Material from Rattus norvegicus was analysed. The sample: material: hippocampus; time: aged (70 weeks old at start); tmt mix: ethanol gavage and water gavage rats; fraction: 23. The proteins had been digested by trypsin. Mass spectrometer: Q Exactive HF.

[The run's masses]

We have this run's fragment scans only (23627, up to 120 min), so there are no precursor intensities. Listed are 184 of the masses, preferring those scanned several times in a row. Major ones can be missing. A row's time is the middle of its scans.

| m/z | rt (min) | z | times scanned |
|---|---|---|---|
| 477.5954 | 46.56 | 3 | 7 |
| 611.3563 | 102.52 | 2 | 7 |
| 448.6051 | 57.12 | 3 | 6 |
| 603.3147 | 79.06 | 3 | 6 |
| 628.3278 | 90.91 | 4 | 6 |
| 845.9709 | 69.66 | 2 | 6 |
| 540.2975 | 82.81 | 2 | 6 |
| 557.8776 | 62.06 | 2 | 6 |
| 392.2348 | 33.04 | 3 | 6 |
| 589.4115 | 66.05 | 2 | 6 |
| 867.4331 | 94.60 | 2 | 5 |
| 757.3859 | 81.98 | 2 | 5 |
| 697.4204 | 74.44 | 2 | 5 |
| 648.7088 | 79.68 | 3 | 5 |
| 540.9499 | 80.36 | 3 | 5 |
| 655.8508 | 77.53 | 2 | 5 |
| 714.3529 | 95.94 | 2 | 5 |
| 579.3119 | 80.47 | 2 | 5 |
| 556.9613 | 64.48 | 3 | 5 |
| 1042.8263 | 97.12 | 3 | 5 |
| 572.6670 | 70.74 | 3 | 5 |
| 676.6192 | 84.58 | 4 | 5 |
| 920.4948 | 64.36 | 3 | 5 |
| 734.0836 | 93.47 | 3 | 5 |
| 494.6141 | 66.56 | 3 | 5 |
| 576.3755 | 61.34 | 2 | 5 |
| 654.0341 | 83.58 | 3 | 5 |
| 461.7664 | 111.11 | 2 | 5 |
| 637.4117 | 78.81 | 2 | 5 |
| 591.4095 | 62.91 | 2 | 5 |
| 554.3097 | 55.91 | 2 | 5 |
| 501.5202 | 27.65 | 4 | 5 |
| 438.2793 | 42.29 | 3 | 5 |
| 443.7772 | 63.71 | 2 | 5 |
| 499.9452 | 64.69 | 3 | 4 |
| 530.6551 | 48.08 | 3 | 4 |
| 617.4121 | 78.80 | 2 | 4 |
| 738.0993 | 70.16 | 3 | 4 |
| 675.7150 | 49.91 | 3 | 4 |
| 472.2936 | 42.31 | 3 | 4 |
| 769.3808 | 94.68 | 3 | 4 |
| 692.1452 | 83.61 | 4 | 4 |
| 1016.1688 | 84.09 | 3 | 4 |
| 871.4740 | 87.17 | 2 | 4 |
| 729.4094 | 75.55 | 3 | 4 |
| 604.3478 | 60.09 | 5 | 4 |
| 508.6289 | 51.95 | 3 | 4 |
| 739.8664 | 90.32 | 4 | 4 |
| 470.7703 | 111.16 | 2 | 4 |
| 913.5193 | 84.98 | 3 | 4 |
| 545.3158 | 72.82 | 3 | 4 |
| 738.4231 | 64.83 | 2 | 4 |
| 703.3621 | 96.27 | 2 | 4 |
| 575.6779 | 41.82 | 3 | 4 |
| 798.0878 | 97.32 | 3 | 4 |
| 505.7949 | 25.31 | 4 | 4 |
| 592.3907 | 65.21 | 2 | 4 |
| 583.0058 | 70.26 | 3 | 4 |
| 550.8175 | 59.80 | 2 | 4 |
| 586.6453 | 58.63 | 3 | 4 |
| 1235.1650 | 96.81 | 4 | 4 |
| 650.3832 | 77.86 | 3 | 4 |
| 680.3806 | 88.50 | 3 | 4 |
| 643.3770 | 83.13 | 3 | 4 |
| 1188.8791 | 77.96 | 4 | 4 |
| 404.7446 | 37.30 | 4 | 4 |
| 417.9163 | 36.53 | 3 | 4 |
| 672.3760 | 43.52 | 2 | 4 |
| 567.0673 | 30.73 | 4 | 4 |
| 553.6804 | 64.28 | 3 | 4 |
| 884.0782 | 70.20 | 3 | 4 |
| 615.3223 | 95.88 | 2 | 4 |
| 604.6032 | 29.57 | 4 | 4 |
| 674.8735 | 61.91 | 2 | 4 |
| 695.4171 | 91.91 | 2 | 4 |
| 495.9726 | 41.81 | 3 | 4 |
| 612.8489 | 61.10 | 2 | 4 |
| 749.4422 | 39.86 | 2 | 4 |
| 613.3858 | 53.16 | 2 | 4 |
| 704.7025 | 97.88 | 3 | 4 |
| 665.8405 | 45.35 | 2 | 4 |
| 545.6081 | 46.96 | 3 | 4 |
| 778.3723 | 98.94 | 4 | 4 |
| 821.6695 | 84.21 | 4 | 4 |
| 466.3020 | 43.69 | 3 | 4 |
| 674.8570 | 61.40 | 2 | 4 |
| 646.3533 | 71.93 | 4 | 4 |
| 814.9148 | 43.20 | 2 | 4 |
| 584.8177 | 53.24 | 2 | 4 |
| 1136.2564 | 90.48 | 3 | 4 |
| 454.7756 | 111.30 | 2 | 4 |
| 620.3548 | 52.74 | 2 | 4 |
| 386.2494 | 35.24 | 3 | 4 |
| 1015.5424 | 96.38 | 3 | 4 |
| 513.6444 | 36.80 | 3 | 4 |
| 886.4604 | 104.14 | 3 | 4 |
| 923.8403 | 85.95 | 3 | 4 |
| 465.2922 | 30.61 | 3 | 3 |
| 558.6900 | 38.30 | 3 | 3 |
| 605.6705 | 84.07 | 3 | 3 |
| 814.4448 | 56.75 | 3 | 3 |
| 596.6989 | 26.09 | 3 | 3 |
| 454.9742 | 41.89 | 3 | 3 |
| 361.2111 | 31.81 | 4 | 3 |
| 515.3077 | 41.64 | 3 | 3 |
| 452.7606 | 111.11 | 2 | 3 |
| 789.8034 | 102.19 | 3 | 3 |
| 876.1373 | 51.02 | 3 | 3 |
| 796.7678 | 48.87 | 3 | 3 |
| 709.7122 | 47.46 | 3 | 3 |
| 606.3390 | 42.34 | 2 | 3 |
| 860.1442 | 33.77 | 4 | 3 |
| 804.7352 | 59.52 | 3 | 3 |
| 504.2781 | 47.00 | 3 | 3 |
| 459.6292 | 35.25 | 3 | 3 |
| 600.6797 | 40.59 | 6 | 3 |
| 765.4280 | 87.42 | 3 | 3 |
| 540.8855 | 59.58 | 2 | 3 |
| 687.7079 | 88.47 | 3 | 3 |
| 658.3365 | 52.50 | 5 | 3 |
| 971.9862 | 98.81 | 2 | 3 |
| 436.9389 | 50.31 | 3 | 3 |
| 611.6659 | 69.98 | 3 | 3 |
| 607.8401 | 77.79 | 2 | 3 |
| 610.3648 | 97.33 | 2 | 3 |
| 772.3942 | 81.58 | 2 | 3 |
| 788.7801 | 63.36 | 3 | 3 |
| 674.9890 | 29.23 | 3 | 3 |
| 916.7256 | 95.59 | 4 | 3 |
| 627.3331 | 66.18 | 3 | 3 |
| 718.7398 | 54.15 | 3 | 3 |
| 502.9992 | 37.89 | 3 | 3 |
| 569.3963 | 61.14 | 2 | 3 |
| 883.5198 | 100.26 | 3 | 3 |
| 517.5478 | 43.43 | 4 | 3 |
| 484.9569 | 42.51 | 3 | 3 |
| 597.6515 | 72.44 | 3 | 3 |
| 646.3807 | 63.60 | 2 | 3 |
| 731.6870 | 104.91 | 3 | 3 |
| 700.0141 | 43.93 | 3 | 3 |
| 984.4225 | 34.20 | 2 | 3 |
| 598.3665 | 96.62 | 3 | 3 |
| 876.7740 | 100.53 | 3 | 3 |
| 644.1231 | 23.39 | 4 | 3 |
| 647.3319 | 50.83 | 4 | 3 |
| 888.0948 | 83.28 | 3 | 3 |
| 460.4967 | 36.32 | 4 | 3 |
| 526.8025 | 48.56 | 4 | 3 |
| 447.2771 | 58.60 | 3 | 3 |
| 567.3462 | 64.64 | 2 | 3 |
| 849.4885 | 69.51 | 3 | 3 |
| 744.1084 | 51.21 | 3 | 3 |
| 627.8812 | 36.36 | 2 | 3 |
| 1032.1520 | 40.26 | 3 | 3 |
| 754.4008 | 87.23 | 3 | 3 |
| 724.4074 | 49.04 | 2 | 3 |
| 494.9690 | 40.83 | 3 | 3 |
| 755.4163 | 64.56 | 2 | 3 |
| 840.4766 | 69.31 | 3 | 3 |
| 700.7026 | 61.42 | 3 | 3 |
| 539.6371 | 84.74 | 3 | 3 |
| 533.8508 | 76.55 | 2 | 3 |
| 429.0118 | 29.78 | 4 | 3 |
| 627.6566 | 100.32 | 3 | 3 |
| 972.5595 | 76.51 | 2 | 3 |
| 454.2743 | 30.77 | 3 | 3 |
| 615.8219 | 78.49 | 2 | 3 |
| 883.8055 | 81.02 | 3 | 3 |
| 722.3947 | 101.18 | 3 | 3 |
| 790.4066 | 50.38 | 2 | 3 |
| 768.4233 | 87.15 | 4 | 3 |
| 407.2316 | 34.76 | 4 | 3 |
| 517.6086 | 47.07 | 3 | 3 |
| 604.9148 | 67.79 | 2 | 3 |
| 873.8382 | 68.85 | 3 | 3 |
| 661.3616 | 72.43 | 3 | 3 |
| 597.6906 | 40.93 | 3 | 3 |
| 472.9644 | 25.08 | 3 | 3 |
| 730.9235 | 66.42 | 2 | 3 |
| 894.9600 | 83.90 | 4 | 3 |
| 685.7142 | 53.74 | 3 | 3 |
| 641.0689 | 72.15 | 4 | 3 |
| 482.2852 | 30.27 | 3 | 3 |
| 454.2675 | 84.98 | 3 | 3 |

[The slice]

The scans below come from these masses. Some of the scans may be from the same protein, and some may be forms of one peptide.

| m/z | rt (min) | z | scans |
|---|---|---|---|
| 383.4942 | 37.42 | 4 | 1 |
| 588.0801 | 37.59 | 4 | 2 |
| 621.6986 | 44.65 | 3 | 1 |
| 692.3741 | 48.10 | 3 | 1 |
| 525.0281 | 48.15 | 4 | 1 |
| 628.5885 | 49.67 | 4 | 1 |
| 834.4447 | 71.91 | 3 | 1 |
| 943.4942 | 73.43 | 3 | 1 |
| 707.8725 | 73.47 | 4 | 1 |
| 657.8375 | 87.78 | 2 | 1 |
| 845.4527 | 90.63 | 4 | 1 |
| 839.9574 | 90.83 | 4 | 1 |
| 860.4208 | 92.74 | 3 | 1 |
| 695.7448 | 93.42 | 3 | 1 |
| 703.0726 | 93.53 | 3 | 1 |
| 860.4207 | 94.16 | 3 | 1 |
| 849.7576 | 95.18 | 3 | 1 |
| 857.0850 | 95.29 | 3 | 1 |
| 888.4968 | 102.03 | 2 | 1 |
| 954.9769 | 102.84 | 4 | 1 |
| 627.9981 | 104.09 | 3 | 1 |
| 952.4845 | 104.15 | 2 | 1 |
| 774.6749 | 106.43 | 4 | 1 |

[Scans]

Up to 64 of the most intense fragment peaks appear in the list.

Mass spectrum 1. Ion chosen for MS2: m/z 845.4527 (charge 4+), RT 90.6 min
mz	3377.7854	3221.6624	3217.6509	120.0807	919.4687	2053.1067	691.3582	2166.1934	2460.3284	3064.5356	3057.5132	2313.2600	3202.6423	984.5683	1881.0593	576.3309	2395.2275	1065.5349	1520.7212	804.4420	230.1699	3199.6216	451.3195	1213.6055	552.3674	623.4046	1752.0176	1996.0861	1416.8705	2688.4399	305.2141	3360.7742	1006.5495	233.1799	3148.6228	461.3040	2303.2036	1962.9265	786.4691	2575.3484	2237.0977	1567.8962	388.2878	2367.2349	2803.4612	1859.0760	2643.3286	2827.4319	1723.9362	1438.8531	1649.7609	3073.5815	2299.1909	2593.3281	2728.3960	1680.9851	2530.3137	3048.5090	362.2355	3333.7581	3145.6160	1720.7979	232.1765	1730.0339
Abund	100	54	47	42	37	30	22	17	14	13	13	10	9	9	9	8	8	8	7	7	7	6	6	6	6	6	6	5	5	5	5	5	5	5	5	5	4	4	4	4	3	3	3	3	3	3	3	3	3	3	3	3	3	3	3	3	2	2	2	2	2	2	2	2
ID: [+304.2071]-GVDDLDFFIGDEAIEK[+304.2071]PTYATK[+304.2071] and a sodium ion in place of a proton (+21.982 Da), position not fixed by the fragments
Certainty: probable
Peak labels:
- 120.0807: Imm-F
- 919.4687: b6
- 2053.1067: y13
- 691.3582: b4
- 2166.1934: y14
- 2460.3284: y16
- 2313.2600: y15
- 984.5683: y6
- 576.3309: b3
- 2395.2275: b16
- 1520.7212: b11
- 804.4420: b5
- 451.3195: y1
- 1213.6055: b8
- 552.3674: y2
- 623.4046: y3
- 1996.0861: y12
- 1416.8705: y7
- 2688.4399: y18
- 305.2141: whole tag
- 461.3040: b2
- 1962.9265: b15
- 786.4691: y4
- 2575.3484: y17
- 2367.2349: a16
- 2803.4612: y19
- 1859.0760: y11
- 2827.4319: b20
- 1649.7609: b12
- 2593.3281: b18
- 362.2355: b1
- 1720.7979: b13
- 1730.0339: y10

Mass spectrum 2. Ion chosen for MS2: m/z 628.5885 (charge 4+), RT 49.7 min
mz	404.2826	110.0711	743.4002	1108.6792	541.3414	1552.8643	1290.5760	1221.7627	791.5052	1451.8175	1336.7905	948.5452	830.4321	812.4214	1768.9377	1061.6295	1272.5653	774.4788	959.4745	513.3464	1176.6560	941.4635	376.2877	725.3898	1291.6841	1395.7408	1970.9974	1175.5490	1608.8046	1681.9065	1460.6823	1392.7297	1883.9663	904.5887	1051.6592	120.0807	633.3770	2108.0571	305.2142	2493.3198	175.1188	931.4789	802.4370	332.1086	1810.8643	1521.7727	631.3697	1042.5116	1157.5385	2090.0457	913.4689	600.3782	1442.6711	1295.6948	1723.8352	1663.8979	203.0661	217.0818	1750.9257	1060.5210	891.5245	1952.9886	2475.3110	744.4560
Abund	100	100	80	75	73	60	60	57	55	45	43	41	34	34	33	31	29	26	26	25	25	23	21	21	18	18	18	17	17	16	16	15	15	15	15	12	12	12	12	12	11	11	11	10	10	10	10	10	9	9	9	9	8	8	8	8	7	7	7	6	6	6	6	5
ID: [+304.2071]-VHSDSETDDIGFIPSK[+304.2071]R
Certainty: secure
Peak labels:
- 404.2826: b1
- 110.0711: Imm-H
- 743.4002: b4
- 1108.6792: y7
- 541.3414: b2
- 1552.8643: y11
- 1290.5760: b9
- 1221.7627: y8
- 791.5052: y4
- 1451.8175: y10
- 1336.7905: y9
- 830.4321: b5
- 812.4214: b5-H2O
- 1768.9377: y13
- 1272.5653: b9-H2O
- 774.4788: y4-NH3
- 959.4745: b6
- 513.3464: a2
- 941.4635: b6-H2O
- 376.2877: a1
- 725.3898: b4-H2O
- 1970.9974: y15
- 1175.5490: b8
- 1681.9065: y12
- 1460.6823: b11
- 1883.9663: y14
- 904.5887: y5
- 1051.6592: y6
- 120.0807: Imm-F
- 2108.0571: y16
- 305.2142: whole tag
- 175.1188: y1
- 931.4789: a6
- 802.4370: a5
- 332.1086: internal DSE
- 1042.5116: b7-H2O
- 1157.5385: b8-H2O
- 2090.0457: y16-H2O
- 600.3782: a3
- 1442.6711: b11-H2O
- 1663.8979: y12-H2O
- 203.0661: internal SD
- 217.0818: internal SE
- 1750.9257: y13-H2O
- 1060.5210: b7
- 1952.9886: y15-H2O

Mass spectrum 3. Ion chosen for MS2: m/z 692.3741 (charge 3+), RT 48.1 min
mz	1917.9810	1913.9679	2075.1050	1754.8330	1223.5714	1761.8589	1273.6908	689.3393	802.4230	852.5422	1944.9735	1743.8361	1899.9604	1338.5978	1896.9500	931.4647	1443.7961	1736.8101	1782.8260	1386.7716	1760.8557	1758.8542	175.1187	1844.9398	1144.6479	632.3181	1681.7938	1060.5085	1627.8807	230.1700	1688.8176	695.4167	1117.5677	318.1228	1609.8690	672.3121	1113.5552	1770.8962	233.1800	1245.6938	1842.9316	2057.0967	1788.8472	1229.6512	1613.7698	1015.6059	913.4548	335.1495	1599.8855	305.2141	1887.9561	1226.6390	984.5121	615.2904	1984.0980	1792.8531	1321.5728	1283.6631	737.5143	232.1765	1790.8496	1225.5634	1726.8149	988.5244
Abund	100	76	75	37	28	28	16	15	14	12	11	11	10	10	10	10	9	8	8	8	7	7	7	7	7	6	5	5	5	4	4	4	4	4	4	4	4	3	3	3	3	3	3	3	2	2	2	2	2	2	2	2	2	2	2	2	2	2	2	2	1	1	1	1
ID: [+304.2071]-K[+304.2071]DYEEIGPSIC[+57.0215]R
Certainty: secure
Peak labels:
- 2075.1050: parent
- 1223.5714: y10
- 1273.6908: b5
- 689.3393: y6
- 802.4230: y7
- 852.5422: b2
- 1338.5978: y11
- 931.4647: y8
- 1443.7961: b7
- 1386.7716: b6
- 175.1187: y1
- 1144.6479: b4
- 632.3181: y5
- 1060.5085: y9
- 1627.8807: b9
- 318.1228: y2-NH3
- 1609.8690: b9-H2O
- 672.3121: y6-NH3
- 1245.6938: a5
- 1015.6059: b3
- 913.4548: y8-H2O
- 335.1495: y2
- 1599.8855: a9
- 305.2141: whole tag
- 615.2904: y5-NH3
- 1321.5728: y11-NH3
- 737.5143: b1

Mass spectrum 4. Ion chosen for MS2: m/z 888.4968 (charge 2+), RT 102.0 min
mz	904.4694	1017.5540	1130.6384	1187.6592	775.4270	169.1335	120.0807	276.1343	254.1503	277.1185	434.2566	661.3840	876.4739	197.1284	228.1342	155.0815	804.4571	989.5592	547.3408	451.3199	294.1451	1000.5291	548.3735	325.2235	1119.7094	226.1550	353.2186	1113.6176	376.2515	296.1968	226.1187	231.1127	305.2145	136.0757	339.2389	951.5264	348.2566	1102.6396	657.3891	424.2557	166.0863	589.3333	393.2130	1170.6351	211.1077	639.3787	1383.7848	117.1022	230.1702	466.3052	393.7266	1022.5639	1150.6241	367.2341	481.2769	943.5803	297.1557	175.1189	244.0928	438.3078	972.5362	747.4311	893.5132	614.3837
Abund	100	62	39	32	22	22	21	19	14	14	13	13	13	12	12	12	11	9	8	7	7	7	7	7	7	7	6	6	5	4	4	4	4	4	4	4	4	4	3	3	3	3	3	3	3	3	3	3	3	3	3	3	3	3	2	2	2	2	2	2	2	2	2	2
ID: [+304.2071]-ELNNEILGPVVQF
Certainty: secure
Peak labels:
- 904.4694: b5
- 1017.5540: b6
- 1130.6384: b7
- 1187.6592: b8
- 775.4270: b4
- 169.1335: internal PV-CO
- 120.0807: Imm-F
- 276.1343: y2-H2O
- 254.1503: internal GPV
- 277.1185: y2-NH3
- 434.2566: b1
- 661.3840: b3
- 876.4739: a5
- 197.1284: internal PV
- 228.1342: internal LN
- 155.0815: internal GP
- 989.5592: a6
- 547.3408: b2
- 294.1451: y2
- 1000.5291: b6-NH3
- 353.2186: internal GPVV
- 1113.6176: b7-NH3
- 296.1968: internal PVV
- 305.2145: whole tag
- 1102.6396: a7
- 424.2557: internal PVVQ
- 166.0863: y1
- 589.3333: y5
- 393.2130: y3
- 1170.6351: b8-NH3
- 1383.7848: b10
- 367.2341: internal LGPV
- 244.0928: internal NE
- 747.4311: a4

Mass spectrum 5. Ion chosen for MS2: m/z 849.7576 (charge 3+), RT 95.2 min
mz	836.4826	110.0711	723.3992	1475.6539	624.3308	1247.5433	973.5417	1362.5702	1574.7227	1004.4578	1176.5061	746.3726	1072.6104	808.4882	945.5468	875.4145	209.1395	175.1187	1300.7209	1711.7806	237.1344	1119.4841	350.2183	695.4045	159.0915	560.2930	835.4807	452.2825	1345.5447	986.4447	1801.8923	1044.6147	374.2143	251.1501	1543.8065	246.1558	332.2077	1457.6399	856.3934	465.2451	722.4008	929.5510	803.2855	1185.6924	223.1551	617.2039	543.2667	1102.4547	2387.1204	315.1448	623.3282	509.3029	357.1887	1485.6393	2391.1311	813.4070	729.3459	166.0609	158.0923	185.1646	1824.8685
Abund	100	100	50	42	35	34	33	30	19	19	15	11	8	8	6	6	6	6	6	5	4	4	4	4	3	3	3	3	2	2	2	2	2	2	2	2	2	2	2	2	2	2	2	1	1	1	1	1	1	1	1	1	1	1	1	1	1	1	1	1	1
ID: [+304.2071]-FGDVLHVIDAGDEEWWQAR
Certainty: secure
Peak labels:
- 836.4826: b5
- 110.0711: Imm-H
- 723.3992: b4
- 1475.6539: y12
- 624.3308: b3
- 1247.5433: y10
- 973.5417: b6
- 1362.5702: y11
- 1574.7227: y13
- 1004.4578: y7
- 1176.5061: y9
- 746.3726: y5
- 1072.6104: b7
- 808.4882: a5
- 945.5468: a6
- 875.4145: y6
- 209.1395: internal HV-CO
- 175.1187: y1
- 1300.7209: b9
- 1711.7806: y14
- 237.1344: internal HV
- 1119.4841: y8
- 350.2183: internal VLH
- 695.4045: a4
- 159.0915: Imm-W
- 560.2930: y4
- 452.2825: b1
- 1345.5447: y11-NH3
- 986.4447: y7-H2O
- 1801.8923: b14
- 1044.6147: a7
- 374.2143: y3
- 251.1501: internal LH
- 1543.8065: b12
- 246.1558: y2
- 1457.6399: y12-H2O
- 856.3934: y14²⁺
- 465.2451: internal DVLH
- 1185.6924: b8
- 223.1551: internal LH-CO
- 543.2667: y4-NH3
- 1102.4547: y8-NH3
- 315.1448: internal WQ
- 509.3029: b2
- 357.1887: y3-NH3
- 729.3459: y5-NH3
- 158.0923: y1-NH3
- 1824.8685: y15

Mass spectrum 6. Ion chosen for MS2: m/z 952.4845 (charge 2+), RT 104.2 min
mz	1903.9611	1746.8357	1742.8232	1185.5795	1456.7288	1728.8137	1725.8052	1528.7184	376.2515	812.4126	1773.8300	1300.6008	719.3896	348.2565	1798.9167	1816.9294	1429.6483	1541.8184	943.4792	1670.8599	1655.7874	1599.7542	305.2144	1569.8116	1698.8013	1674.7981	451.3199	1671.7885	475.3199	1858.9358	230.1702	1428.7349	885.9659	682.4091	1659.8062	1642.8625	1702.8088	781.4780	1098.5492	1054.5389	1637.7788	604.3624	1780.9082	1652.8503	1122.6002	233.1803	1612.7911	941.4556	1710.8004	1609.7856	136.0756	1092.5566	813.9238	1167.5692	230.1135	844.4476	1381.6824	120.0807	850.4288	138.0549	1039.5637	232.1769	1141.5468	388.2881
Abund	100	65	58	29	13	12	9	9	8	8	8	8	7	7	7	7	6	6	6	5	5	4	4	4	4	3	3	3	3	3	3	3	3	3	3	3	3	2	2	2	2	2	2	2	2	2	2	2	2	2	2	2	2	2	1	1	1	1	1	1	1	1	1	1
ID: unknown

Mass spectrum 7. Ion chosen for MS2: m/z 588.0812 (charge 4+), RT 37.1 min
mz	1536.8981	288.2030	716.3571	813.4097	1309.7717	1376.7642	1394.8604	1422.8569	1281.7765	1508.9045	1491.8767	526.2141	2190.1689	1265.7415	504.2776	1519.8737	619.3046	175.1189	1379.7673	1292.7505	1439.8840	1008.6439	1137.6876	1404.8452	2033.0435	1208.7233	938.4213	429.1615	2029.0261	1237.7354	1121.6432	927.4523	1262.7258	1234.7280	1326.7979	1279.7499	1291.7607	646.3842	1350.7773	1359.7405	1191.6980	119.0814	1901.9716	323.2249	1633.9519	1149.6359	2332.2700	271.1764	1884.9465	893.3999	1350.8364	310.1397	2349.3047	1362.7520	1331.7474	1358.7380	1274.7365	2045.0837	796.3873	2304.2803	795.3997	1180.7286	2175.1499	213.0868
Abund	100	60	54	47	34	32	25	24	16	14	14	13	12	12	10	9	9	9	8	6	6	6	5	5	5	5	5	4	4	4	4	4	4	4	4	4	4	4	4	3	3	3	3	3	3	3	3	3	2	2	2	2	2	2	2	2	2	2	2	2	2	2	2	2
ID: [+304.2071]-K[+304.2071]RDEATLNPPDTDIR
Certainty: secure
Peak labels:
- 1536.8981: b8
- 288.2030: y2
- 716.3571: y6
- 813.4097: y7
- 1309.7717: b6
- 1394.8604: a7
- 1422.8569: b7
- 1281.7765: a6
- 1508.9045: a8
- 526.2141: internal PPDTD
- 504.2776: y4
- 1519.8737: b8-NH3
- 619.3046: y5
- 175.1189: y1
- 1292.7505: b6-NH3
- 1008.6439: b3
- 1137.6876: b4
- 1404.8452: b7-H2O
- 1208.7233: b5
- 429.1615: internal PDTD
- 927.4523: y8
- 1291.7607: b6-H2O
- 646.3842: b6-H2O²⁺
- 1191.6980: b5-NH3
- 1633.9519: b9
- 271.1764: y2-NH3
- 310.1397: internal PPD
- 2349.3047: parent
- 2045.0837: b13-NH3
- 796.3873: y7-NH3
- 795.3997: y7-H2O
- 1180.7286: a5
- 213.0868: internal PD

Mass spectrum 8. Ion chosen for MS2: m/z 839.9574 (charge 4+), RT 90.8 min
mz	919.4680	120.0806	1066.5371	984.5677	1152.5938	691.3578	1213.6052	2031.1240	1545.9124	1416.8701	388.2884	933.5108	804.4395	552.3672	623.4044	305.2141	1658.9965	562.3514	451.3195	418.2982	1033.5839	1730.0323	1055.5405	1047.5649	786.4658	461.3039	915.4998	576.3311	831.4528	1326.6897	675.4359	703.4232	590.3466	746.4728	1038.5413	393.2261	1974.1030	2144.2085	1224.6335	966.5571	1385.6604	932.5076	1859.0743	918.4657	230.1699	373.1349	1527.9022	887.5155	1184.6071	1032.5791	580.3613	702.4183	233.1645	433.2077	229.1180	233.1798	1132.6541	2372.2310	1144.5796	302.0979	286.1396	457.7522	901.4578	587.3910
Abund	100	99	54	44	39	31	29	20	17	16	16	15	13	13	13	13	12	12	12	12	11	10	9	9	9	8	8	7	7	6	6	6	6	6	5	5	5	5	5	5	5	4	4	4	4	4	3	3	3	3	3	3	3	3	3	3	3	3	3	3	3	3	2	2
Compared with scan 1, this peptide measures about 21.98 Da lighter. Recurring here: scan 1's y1, y2, y3, y4, y6, y7, y10 and y11. Moved by the same mass: scan 1's y12 to 1974.1030, y13 to 2031.1240, y14 to 2144.2085.
ID: [+304.2071]-GVDDLDFFIGDEAIEK[+304.2071]PTYATK[+304.2071]
Certainty: secure
Peak labels:
- 919.4680: b6
- 120.0806: Imm-F
- 1066.5371: b7
- 984.5677: y6
- 691.3578: b4
- 1213.6052: b8
- 2031.1240: y13
- 1545.9124: y8
- 1416.8701: y7
- 804.4395: b5
- 552.3672: y2
- 623.4044: y3
- 305.2141: whole tag
- 1658.9965: y9
- 562.3514: internal EK[+304.2071]
- 451.3195: y1
- 1730.0323: y10
- 786.4658: y4
- 461.3039: b2
- 576.3311: b3
- 1326.6897: b9
- 675.4359: internal IEK[+304.2071]
- 746.4728: internal AIEK[+304.2071]
- 1038.5413: a7
- 1974.1030: y12
- 2144.2085: y14
- 966.5571: y6-H2O
- 1859.0743: y11
- 373.1349: internal GDEA
- 1527.9022: y8-H2O
- 887.5155: y5
- 433.2077: internal FIGD
- 229.1180: internal DL
- 302.0979: internal GDE
- 286.1396: internal IGD
- 901.4578: b6-H2O

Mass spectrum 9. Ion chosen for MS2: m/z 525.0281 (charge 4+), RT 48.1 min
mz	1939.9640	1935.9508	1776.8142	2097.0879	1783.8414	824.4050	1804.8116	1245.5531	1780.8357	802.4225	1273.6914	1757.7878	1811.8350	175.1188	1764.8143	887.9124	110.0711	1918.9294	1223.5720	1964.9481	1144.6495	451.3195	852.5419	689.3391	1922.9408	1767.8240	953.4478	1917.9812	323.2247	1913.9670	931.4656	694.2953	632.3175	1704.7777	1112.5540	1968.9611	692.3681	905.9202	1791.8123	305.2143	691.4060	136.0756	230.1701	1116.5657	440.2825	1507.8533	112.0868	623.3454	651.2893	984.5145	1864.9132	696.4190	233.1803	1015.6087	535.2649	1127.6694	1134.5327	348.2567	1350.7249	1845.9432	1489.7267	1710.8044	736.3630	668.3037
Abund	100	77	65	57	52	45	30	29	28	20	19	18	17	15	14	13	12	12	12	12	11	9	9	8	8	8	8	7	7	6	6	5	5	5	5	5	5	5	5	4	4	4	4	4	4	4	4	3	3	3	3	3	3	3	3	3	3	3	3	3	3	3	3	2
ID: [+304.2071]-K[+304.2071]DYEEIGPSIC[+57.0215]R and a sodium ion in place of a proton (+21.982 Da), position not fixed by the fragments
Certainty: uncertain
Peak labels:
- 2097.0879: parent
- 1245.5531: y10
- 802.4225: y7
- 175.1188: y1
- 1144.6495: b4
- 852.5419: b2
- 689.3391: y6
- 953.4478: y8
- 632.3175: y5
- 305.2143: whole tag
- 136.0756: Imm-Y
- 112.0868: Imm-R-NH3
- 1015.6087: b3
- 535.2649: y4

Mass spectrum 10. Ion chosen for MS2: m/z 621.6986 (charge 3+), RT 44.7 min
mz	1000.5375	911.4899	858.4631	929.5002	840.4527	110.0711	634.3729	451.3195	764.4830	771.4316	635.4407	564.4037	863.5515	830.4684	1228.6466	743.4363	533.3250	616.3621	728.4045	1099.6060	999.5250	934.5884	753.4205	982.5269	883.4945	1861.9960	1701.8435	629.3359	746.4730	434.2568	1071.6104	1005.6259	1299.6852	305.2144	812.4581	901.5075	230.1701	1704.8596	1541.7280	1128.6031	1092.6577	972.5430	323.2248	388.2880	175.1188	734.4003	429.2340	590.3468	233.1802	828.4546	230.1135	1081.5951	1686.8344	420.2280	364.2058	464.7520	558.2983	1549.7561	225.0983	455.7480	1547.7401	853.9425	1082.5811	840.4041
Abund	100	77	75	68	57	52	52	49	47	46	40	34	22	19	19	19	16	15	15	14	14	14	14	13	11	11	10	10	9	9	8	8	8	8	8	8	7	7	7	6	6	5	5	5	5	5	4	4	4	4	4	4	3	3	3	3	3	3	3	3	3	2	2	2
ID: [+304.2071]-EVTHSAAVEALK[+304.2071]
Certainty: secure
Peak labels:
- 1000.5375: b7
- 911.4899: b6-H2O
- 858.4631: b5
- 929.5002: b6
- 840.4527: b5-H2O
- 110.0711: Imm-H
- 634.3729: b3
- 451.3195: y1
- 764.4830: y4
- 771.4316: b4
- 635.4407: y3
- 564.4037: y2
- 863.5515: y5
- 830.4684: a5
- 1228.6466: b9
- 743.4363: a4
- 533.3250: b2
- 616.3621: b3-H2O
- 1099.6060: b8
- 934.5884: y6
- 753.4205: b4-H2O
- 982.5269: b7-H2O
- 746.4730: y4-H2O
- 434.2568: b1
- 1071.6104: a8
- 1005.6259: y7
- 1299.6852: b10
- 305.2144: whole tag
- 901.5075: a6
- 1092.6577: y8
- 972.5430: a7
- 230.1135: internal SAA
- 1081.5951: b8-H2O
- 225.0983: internal HS

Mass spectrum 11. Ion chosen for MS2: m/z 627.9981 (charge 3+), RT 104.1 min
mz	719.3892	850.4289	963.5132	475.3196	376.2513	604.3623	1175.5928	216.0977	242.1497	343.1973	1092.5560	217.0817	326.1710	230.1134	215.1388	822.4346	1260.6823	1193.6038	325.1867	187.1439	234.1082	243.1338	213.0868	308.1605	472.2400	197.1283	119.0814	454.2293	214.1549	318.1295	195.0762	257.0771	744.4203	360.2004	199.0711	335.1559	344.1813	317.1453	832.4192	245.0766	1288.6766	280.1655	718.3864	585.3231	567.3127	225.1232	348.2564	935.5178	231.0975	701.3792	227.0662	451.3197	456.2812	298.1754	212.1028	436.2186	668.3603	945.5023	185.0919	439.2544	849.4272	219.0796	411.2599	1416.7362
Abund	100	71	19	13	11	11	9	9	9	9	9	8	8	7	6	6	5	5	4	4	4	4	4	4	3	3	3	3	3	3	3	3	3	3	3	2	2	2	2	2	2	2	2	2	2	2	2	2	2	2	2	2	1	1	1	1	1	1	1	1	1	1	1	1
ID: [+304.2071]-AVEDMLETLQITQS
Certainty: secure
Peak labels:
- 719.3892: b4
- 850.4289: b5
- 963.5132: b6
- 475.3196: b2
- 376.2513: b1
- 604.3623: b3
- 1175.5928: b8-H2O
- 216.0977: y2-H2O
- 242.1497: internal LQ
- 343.1973: internal TLQ
- 1092.5560: b7
- 217.0817: y2-NH3
- 326.1710: internal LET-H2O
- 230.1134: internal TQ
- 215.1388: internal TL
- 822.4346: a5
- 1193.6038: b8
- 325.1867: internal TLQ-H2O
- 187.1439: internal TL-CO
- 234.1082: y2
- 243.1338: internal LE
- 213.0868: internal ET-H2O
- 472.2400: internal ETLQ
- 197.1283: internal TL-H2O
- 214.1549: internal LQ-CO
- 318.1295: y3-NH3
- 335.1559: y3
- 344.1813: internal LET
- 317.1453: y3-H2O
- 832.4192: b5-H2O
- 245.0766: internal ED
- 1288.6766: b9-H2O
- 225.1232: internal LE-H2O
- 348.2564: a1
- 935.5178: a6
- 231.0975: internal ET
- 701.3792: b4-H2O
- 227.0662: internal ED-H2O
- 456.2812: internal TLQI
- 212.1028: internal TQ-H2O
- 945.5023: b6-H2O
- 1416.7362: b10-H2O

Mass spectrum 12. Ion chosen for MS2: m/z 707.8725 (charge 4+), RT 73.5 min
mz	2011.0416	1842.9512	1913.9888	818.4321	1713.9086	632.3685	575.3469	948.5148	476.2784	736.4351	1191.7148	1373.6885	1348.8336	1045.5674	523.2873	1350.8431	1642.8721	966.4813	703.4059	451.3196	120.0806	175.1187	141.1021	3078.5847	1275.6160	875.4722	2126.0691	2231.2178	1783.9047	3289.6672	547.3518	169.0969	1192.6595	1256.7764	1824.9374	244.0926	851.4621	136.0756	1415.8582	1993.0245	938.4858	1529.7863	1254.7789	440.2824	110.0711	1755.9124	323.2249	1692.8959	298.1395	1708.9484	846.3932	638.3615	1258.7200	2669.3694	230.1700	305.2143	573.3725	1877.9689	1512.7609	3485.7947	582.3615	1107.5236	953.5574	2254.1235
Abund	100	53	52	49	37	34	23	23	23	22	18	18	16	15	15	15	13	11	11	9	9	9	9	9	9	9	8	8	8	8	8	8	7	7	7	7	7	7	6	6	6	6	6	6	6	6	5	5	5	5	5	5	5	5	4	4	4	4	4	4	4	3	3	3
ID: [+304.2071]-GGGVGADPAEALRPAC[+57.0215]PPDYTLALR
Certainty: secure
Peak labels:
- 2011.0416: y18
- 1842.9512: y16
- 1913.9888: y17
- 818.4321: b7
- 1713.9086: y15
- 632.3685: b5
- 575.3469: b4
- 948.5148: y8
- 476.2784: b3
- 736.4351: y6
- 1373.6885: y12
- 1045.5674: y9
- 523.2873: y9²⁺
- 1642.8721: y14
- 703.4059: b6
- 175.1187: y1
- 141.1021: internal PA-CO
- 2126.0691: y19
- 1783.9047: b16
- 547.3518: a4
- 169.0969: internal PA
- 1824.9374: y16-H2O
- 244.0926: internal GAD
- 851.4621: y7
- 136.0756: Imm-Y
- 1993.0245: y18-H2O
- 1529.7863: y13
- 1755.9124: a16
- 298.1395: internal PAE
- 638.3615: internal PAEALR
- 305.2143: whole tag
- 573.3725: y5
- 1512.7609: y13-NH3
- 2254.1235: y21

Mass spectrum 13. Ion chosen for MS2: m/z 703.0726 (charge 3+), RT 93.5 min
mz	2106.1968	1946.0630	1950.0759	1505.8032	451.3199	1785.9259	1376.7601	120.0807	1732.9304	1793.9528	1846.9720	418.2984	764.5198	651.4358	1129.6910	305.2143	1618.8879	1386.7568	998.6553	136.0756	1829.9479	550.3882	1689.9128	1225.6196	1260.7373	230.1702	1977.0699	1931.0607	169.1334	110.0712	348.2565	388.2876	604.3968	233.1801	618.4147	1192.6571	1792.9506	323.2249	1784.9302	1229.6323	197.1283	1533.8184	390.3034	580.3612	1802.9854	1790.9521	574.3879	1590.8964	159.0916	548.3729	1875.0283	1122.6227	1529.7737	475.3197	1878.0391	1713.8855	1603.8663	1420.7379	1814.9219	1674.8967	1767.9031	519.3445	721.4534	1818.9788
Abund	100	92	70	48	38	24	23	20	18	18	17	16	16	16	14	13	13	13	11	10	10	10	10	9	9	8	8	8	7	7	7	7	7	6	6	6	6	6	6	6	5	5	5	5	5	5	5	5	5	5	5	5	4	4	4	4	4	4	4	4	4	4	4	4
ID: [+304.2071]-LGVLGFLSTGDQAAK[+304.2071] with a sodium ion in place of a proton (+21.982 Da); the site is not settled
Certainty: uncertain
Peak labels:
- 451.3199: y1
- 120.0807: Imm-F
- 418.2984: b1
- 305.2143: whole tag
- 1386.7568: b11
- 1689.9128: y14
- 1533.8184: y12
- 390.3034: a1
- 574.3879: b3
- 475.3197: b2
- 1420.7379: y11
- 721.4534: y4

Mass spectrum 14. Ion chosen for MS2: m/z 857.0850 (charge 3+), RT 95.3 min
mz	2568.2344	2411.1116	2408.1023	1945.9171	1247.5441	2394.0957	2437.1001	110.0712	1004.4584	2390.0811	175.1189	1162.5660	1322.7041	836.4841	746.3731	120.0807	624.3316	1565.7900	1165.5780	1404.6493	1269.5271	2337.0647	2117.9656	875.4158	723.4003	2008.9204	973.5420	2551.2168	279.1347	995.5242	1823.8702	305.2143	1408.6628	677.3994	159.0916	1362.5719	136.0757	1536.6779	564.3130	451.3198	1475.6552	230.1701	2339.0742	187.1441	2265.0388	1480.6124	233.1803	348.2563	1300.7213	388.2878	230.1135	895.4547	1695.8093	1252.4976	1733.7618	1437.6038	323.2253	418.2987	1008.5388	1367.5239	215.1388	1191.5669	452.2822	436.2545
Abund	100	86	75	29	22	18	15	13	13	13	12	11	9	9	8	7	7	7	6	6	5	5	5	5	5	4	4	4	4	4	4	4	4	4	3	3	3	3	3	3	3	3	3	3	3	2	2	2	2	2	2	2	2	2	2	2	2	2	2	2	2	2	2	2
ID: no confident match

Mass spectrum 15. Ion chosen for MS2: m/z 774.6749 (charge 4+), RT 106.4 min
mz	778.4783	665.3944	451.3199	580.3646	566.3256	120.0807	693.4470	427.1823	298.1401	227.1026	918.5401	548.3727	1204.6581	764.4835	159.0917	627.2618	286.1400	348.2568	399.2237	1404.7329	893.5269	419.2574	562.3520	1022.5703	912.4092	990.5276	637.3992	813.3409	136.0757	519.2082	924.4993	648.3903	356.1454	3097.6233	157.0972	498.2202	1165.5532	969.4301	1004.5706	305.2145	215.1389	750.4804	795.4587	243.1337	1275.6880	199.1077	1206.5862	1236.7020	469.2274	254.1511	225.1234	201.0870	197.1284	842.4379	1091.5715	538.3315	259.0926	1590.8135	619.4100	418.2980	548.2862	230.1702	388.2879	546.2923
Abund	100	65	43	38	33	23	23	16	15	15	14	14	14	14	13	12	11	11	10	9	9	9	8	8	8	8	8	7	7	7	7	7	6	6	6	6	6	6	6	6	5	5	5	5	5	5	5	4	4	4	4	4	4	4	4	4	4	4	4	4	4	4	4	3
ID: [+304.2071]-NFVIPEAEAEWVGLTLEEALEK[+304.2071]
Certainty: secure
Peak labels:
- 778.4783: b4
- 665.3944: b3
- 451.3199: y1
- 580.3646: y2
- 566.3256: b2
- 120.0807: Imm-F
- 693.4470: y3
- 427.1823: internal PEAE
- 298.1401: internal PEA
- 227.1026: internal PE
- 1204.6581: b8
- 764.4835: y4
- 159.0917: Imm-W
- 627.2618: internal PEAEAE
- 1404.7329: b10
- 893.5269: y5
- 419.2574: b1
- 562.3520: y2-H2O
- 1022.5703: y6
- 637.3992: a3
- 157.0972: internal VG
- 498.2202: internal PEAEA
- 1004.5706: b6
- 305.2145: whole tag
- 215.1389: internal LT
- 750.4804: a4
- 243.1337: internal LE
- 1275.6880: b9
- 199.1077: internal PE-CO
- 1236.7020: y8
- 225.1234: internal LE-H2O
- 201.0870: internal EA
- 197.1284: internal LT-H2O
- 538.3315: a2
- 259.0926: internal EE
- 1590.8135: b11

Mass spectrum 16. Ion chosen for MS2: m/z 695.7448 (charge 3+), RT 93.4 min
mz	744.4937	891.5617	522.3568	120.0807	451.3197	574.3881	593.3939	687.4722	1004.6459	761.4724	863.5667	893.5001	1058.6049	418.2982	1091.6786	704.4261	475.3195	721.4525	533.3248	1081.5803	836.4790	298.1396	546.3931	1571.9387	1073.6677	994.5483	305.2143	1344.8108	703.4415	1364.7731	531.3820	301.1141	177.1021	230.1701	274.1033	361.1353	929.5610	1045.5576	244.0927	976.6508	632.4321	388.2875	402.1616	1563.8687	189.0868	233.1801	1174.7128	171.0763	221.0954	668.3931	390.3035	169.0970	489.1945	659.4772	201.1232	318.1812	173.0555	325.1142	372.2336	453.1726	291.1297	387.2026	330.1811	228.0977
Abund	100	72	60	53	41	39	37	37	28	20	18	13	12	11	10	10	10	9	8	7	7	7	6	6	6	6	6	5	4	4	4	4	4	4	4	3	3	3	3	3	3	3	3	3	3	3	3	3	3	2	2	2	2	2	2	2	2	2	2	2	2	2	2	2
ID: [+304.2071]-LGVLGFLSTGDQAAK[+304.2071]
Certainty: secure
Peak labels:
- 744.4937: b5
- 891.5617: b6
- 522.3568: y2
- 120.0807: Imm-F
- 451.3197: y1
- 574.3881: b3
- 593.3939: y3
- 687.4722: b4
- 1004.6459: b7
- 863.5667: a6
- 893.5001: y6
- 418.2982: b1
- 1091.6786: b8
- 704.4261: y4-NH3
- 475.3195: b2
- 721.4525: y4
- 1081.5803: y8
- 836.4790: y5
- 546.3931: a3
- 1073.6677: b8-H2O
- 994.5483: y7
- 305.2143: whole tag
- 703.4415: y4-H2O
- 1364.7731: b11
- 301.1141: internal GDQ
- 274.1033: internal TGD
- 361.1353: internal STGD
- 244.0927: internal DQ
- 976.6508: a7
- 402.1616: internal TGDQ
- 1563.8687: b13
- 189.0868: internal ST
- 1174.7128: b9-H2O
- 171.0763: internal ST-H2O
- 390.3035: a1
- 659.4772: a4
- 201.1232: internal LS
- 318.1812: internal LGF
- 173.0555: internal GD

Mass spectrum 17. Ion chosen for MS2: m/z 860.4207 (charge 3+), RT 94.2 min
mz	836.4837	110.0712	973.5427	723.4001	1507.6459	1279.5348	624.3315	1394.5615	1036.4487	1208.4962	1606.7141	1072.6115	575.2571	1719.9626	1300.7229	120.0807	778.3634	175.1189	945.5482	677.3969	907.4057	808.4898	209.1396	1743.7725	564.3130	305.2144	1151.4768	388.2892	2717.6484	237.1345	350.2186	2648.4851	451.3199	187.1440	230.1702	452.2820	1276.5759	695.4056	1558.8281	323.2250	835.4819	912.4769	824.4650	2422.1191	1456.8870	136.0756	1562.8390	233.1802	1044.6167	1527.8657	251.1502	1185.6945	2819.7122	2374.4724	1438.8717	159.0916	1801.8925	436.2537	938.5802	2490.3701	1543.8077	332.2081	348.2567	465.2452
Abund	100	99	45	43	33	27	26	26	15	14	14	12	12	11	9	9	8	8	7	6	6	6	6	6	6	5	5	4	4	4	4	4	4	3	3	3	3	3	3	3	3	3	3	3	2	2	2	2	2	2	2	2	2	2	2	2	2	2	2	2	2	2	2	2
Compared with scan 5, this peptide measures about 31.99 Da heavier. Shared peaks include that scan's b5, b6, b7, b8, b9, b12, b14 and y1. Shifted by that mass: scan 5's y5 to 778.3634, y6 to 907.4057, y7 to 1036.4487, y8 to 1151.4768, y9 to 1208.4962.
ID: [+304.2071]-FGDVLHVIDAGDEEWW[+31.9898]QAR
Certainty: favoured
Peak labels:
- 836.4837: b5
- 110.0712: Imm-H
- 973.5427: b6
- 723.4001: b4
- 1507.6459: y12
- 1279.5348: y10
- 624.3315: b3
- 1394.5615: y11
- 1036.4487: y7
- 1208.4962: y9
- 1606.7141: y13
- 1072.6115: b7
- 575.2571: y4-NH3
- 1300.7229: b9
- 120.0807: Imm-F
- 778.3634: y5
- 175.1189: y1
- 945.5482: a6
- 907.4057: y6
- 808.4898: a5
- 209.1396: internal HV-CO
- 1743.7725: y14
- 305.2144: whole tag
- 1151.4768: y8
- 237.1345: internal HV
- 350.2186: internal VLH
- 452.2820: b1
- 695.4056: a4
- 1044.6167: a7
- 251.1502: internal LH
- 1185.6945: b8
- 159.0916: Imm-W
- 1801.8925: b14
- 1543.8077: b12
- 465.2452: internal DVLH

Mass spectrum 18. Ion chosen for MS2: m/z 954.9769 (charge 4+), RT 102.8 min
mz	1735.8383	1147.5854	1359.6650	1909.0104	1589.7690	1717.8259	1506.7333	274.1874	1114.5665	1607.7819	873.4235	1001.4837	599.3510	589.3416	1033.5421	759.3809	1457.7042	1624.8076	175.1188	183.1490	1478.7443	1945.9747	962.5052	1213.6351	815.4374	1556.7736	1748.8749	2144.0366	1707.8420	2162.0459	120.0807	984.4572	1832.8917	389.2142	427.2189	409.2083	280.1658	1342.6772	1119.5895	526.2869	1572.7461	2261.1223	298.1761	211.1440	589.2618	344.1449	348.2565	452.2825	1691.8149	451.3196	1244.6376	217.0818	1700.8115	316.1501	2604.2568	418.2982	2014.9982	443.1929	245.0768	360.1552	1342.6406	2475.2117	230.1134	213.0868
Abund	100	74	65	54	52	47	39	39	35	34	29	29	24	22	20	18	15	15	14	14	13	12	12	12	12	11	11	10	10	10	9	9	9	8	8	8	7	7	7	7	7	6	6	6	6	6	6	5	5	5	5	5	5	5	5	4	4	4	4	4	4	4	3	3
ID: [+304.2071]-FHPEFANPDFTQPISEVVDEVIQNC[+57.0215]PIDVR
Certainty: secure
Peak labels:
- 1735.8383: b12
- 1147.5854: b7
- 1359.6650: b9
- 1589.7690: b11-H2O
- 1717.8259: b12-H2O
- 1506.7333: b10
- 274.1874: y2
- 1114.5665: y9
- 1607.7819: b11
- 873.4235: y7
- 1001.4837: y8
- 599.3510: y5
- 589.3416: b2
- 1033.5421: b6
- 759.3809: y6
- 1457.7042: y12
- 175.1188: y1
- 183.1490: internal PI-CO
- 1478.7443: a10
- 1945.9747: b14
- 962.5052: b5
- 1213.6351: y10
- 815.4374: b4
- 1556.7736: y13
- 2144.0366: b16-H2O
- 1707.8420: a12
- 2162.0459: b16
- 120.0807: Imm-F
- 984.4572: y8-NH3
- 1832.8917: b13
- 389.2142: y3
- 427.2189: internal PISE
- 280.1658: internal PIS-H2O
- 1342.6772: y11
- 1119.5895: a7
- 526.2869: internal PISEV
- 2261.1223: b17
- 298.1761: internal PIS
- 211.1440: internal PI
- 589.2618: internal PDFTQ
- 344.1449: internal VDE
- 452.2825: b1
- 1244.6376: b8
- 217.0818: internal SE
- 316.1501: internal SEV
- 2604.2568: b20
- 2014.9982: b15-H2O
- 245.0768: internal DE
- 360.1552: internal PDF
- 1342.6406: b9-NH3
- 2475.2117: b19
- 230.1134: internal TQ
- 213.0868: internal PD

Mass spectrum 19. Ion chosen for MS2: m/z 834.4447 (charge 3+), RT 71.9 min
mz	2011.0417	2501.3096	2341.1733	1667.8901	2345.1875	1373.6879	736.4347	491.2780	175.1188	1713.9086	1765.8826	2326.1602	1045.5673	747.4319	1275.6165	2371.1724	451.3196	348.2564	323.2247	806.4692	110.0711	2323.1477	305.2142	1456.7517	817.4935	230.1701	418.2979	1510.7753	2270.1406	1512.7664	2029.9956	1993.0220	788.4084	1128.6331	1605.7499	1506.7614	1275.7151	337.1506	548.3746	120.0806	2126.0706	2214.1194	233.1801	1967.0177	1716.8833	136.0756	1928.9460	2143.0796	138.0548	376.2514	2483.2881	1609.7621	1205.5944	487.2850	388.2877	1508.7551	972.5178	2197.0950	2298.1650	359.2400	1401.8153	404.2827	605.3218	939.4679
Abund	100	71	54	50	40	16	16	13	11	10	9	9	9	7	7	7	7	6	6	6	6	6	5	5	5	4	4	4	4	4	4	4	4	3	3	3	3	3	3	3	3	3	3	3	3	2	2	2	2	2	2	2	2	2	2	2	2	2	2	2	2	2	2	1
Against scan 12, this peptide measures about 327.15 Da lighter. The peaks in common include that scan's y1, y6, y9, y12, y15, y18 and y19. Moved by the same mass: scan 12's b6 to 376.2514 (b1 here), b7 to 491.2780 (b2 here), b16 to 1456.7517 (b11 here).
ID: [+304.2071]-ADPAEALRPAC[+57.0215]PPDYTLALR
Certainty: secure
Peak labels:
- 2011.0417: y18
- 2501.3096: parent
- 1373.6879: y12
- 736.4347: y6
- 491.2780: b2
- 175.1188: y1
- 1713.9086: y15
- 1765.8826: b14
- 1045.5673: y9
- 348.2564: a1
- 305.2142: whole tag
- 1456.7517: b11
- 1512.7664: y13-NH3
- 2029.9956: b16
- 1993.0220: y18-H2O
- 788.4084: b5
- 1128.6331: b8
- 2126.0706: y19
- 2214.1194: b18
- 136.0756: Imm-Y
- 1928.9460: b15
- 2143.0796: b17
- 376.2514: b1
- 1205.5944: y10
- 2197.0950: b18-NH3
- 359.2400: y3

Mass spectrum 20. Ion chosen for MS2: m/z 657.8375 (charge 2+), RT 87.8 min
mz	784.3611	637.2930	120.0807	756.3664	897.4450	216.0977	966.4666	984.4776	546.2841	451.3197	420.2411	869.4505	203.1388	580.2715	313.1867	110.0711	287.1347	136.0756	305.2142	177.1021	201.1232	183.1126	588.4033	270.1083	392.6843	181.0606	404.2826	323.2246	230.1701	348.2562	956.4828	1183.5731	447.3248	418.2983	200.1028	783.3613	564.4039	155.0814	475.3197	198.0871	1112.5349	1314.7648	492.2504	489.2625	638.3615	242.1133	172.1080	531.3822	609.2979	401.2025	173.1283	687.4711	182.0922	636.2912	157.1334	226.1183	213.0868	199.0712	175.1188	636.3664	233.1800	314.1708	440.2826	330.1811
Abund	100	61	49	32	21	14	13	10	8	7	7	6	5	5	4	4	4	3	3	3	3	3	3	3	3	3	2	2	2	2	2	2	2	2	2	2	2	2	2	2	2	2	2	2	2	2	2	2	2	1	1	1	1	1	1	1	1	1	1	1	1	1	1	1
ID: [+304.2071]-DC[+57.0215]GFLSQAL
Certainty: secure
Peak labels:
- 784.3611: b4
- 637.2930: b3
- 120.0807: Imm-F
- 756.3664: a4
- 897.4450: b5
- 216.0977: internal SQ
- 966.4666: b6-H2O
- 984.4776: b6
- 420.2411: b1
- 869.4505: a5
- 203.1388: y2
- 580.2715: b2
- 313.1867: y3-H2O
- 287.1347: internal SQA
- 305.2142: whole tag
- 201.1232: internal LS
- 183.1126: internal LS-H2O
- 956.4828: a6
- 1183.5731: b8
- 200.1028: internal QA
- 198.0871: internal SQ-H2O
- 1112.5349: b7
- 172.1080: internal QA-CO
- 609.2979: a3
- 401.2025: y4-NH3
- 173.1283: internal LS-CO
- 314.1708: y3-NH3

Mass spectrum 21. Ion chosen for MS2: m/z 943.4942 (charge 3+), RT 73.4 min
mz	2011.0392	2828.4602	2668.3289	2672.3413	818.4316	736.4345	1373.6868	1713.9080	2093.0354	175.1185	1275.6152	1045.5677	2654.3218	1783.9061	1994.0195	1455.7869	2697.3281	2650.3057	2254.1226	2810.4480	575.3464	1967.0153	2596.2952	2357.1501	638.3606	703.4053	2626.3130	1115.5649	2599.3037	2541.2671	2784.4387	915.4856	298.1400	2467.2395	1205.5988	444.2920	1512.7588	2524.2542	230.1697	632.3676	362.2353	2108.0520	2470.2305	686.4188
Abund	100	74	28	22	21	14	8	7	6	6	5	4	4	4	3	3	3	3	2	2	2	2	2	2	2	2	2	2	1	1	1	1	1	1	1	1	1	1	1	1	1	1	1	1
The same neutral mass as scan 12, at another charge and at about the same time. Shared peaks include that scan's b16, y1, y6, y9, y12, y15, y18 and y21.
ID: [+304.2071]-GGGVGADPAEALRPAC[+57.0215]PPDYTLALR
Certainty: secure
Peak labels:
- 2011.0392: y18
- 2828.4602: parent
- 818.4316: b7
- 736.4345: y6
- 1373.6868: y12
- 1713.9080: y15
- 2093.0354: b19
- 175.1185: y1
- 1045.5677: y9
- 1783.9061: b16
- 1994.0195: y18-NH3
- 1455.7869: b13
- 2254.1226: y21
- 575.3464: b4
- 2357.1501: b21
- 638.3606: internal PAEALR
- 703.4053: b6
- 1115.5649: b10
- 2541.2671: b23
- 915.4856: b8
- 298.1400: internal PAE
- 2467.2395: y24
- 1205.5988: y10
- 1512.7588: y13-NH3
- 2524.2542: b23-NH3
- 632.3676: b5
- 362.2353: b1
- 2108.0520: y19-H2O
- 2470.2305: b22

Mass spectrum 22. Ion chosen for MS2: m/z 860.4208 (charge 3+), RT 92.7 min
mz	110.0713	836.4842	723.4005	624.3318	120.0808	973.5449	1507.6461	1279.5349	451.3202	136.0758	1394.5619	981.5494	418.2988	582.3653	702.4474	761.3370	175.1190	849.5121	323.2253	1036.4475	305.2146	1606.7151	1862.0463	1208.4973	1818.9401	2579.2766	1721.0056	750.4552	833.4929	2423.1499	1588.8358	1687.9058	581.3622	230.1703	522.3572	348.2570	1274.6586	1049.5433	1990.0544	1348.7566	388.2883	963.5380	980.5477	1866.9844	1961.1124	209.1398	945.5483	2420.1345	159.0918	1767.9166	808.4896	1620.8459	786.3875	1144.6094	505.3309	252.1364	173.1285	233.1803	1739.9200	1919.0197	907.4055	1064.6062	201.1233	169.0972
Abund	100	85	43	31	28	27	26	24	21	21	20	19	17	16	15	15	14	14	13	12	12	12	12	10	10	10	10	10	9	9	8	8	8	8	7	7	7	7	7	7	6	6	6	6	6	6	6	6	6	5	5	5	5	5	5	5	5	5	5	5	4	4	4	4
ID: [+304.2071]-FGDVLHVIDAGDEEW[+31.9898]WQAR
Certainty: uncertain
Other contenders: [+304.2071]-FGDVLHVIDAGDEEWW[+31.9898]QAR [uncertain]
Same sequence; the site is what is uncertain.
Peak labels, assuming the first:
- 110.0713: Imm-H
- 836.4842: b5
- 723.4005: b4
- 624.3318: b3
- 120.0808: Imm-F
- 973.5449: b6
- 1507.6461: y12
- 1279.5349: y10
- 1394.5619: y11
- 761.3370: y5-NH3
- 175.1190: y1
- 1036.4475: y7
- 305.2146: whole tag
- 1606.7151: y13
- 1208.4973: y9
- 945.5483: a6
- 159.0918: Imm-W
- 808.4896: a5
- 907.4055: y6

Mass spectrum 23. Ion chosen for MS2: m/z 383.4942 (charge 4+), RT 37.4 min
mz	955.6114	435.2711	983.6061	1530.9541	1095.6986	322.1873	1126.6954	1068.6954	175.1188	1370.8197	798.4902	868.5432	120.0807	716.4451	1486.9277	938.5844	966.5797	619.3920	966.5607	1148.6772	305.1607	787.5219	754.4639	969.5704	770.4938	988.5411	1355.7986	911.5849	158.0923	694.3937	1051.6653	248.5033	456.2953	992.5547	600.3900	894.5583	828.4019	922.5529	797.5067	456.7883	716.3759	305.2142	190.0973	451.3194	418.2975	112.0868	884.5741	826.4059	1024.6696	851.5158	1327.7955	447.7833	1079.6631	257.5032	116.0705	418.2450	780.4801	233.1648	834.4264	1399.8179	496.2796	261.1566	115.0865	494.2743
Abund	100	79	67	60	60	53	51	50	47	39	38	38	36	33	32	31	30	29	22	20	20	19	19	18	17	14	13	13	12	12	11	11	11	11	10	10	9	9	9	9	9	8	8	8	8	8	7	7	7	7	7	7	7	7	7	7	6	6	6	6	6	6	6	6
ID: [+304.2071]-RRPTPALLFR
Certainty: secure
Peak labels:
- 955.6114: a6
- 435.2711: y3
- 983.6061: b6
- 1530.9541: parent
- 322.1873: y2
- 175.1188: y1
- 798.4902: b4-NH3
- 120.0807: Imm-F
- 716.4451: y6
- 966.5797: b6-NH3
- 619.3920: y5
- 305.1607: y2-NH3
- 158.0923: y1-NH3
- 600.3900: b2-NH3
- 894.5583: b5-H2O
- 797.5067: b4-H2O
- 456.7883: b5²⁺
- 305.2142: whole tag
- 112.0868: Imm-R-NH3
- 447.7833: b5-H2O²⁺
- 1079.6631: b7-NH3
- 418.2450: y3-NH3

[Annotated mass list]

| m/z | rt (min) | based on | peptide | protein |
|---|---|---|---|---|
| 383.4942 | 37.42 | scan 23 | [+304.2071]-RRPTPALLFR | Ppp1r1b |
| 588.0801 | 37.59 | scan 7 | [+304.2071]-K[+304.2071]RDEATLNPPDTDIR | Nlgn2 |
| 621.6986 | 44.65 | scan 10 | [+304.2071]-EVTHSAAVEALK[+304.2071] | Dlg4 |
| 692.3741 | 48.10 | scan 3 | [+304.2071]-K[+304.2071]DYEEIGPSIC[+57.0215]R | Actr3 |
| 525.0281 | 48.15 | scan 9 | [+304.2071]-K[+304.2071]DYEEIGPSIC[+57.0215]R with a sodium ion in place of a proton (+21.982 Da); the site is not settled (only a guess) | Actr3, if the peptide is right |
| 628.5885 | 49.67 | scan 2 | [+304.2071]-VHSDSETDDIGFIPSK[+304.2071]R | Dlg4 |
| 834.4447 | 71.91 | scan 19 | [+304.2071]-ADPAEALRPAC[+57.0215]PPDYTLALR | Nlgn2 |
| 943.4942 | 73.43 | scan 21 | [+304.2071]-GGGVGADPAEALRPAC[+57.0215]PPDYTLALR | Nlgn2 |
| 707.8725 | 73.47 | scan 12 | [+304.2071]-GGGVGADPAEALRPAC[+57.0215]PPDYTLALR | Nlgn2 |
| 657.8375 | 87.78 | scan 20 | [+304.2071]-DC[+57.0215]GFLSQAL | Dlg4 |
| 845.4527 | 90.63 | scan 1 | [+304.2071]-GVDDLDFFIGDEAIEK[+304.2071]PTYATK[+304.2071] + a sodium ion in place of a proton (+21.982 Da) (site open) | Actr3 |
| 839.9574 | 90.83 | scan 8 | [+304.2071]-GVDDLDFFIGDEAIEK[+304.2071]PTYATK[+304.2071] | Actr3 |
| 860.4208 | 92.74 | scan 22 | [+304.2071]-FGDVLHVIDAGDEEW[+31.9898]WQAR (site uncertain) | Dlg4 |
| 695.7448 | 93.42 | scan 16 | [+304.2071]-LGVLGFLSTGDQAAK[+304.2071] | Nlgn2 (or a close relative) |
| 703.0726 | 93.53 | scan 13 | [+304.2071]-LGVLGFLSTGDQAAK[+304.2071] + a sodium ion in place of a proton (+21.982 Da) (site open) (only a guess) | Nlgn2 (or a close relative), if the peptide is right |
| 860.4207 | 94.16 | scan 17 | [+304.2071]-FGDVLHVIDAGDEEWW[+31.9898]QAR (uncertain) | Dlg4, if the peptide is right |
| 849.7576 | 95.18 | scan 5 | [+304.2071]-FGDVLHVIDAGDEEWWQAR | Dlg4 |
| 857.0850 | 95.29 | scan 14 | no label | - |
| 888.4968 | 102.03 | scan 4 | [+304.2071]-ELNNEILGPVVQF | Nlgn2 |
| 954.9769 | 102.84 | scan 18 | [+304.2071]-FHPEFANPDFTQPISEVVDEVIQNC[+57.0215]PIDVR | Actr3 |
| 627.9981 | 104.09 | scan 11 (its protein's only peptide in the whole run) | [+304.2071]-AVEDMLETLQITQS | Emc2 (rests on one peptide) |
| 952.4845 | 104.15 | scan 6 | no label | - |
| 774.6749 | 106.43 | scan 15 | [+304.2071]-NFVIPEAEAEWVGLTLEEALEK[+304.2071] | Mrpl28 |

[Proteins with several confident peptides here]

- Scans 1, 3, 8 and 18: 3 peptides of Actin-related protein 3 (Actr3, Q4V7C7). These scans cover residues 54-75, 283-312 and 398-409 of its 418 residues. Scan 9 may belong here too.
- Scans 2, 5, 10, 20 and 22: 4 peptides of Disks large homolog 4 (Dlg4, P31016). These scans cover residues 127-138, 444-452, 456-474 and 476-492 of its 724 residues. Scan 17 may belong here too.
- Scans 4, 7, 12, 16, 19 and 21: 5 peptides of Neuroligin-2 (Nlgn2, Q62888). These scans cover residues 57-69, 158-172, 216-230 and 751-775 of its 836 residues. 1 of the peptides could also come from a close relative. Scan 13 may belong here too.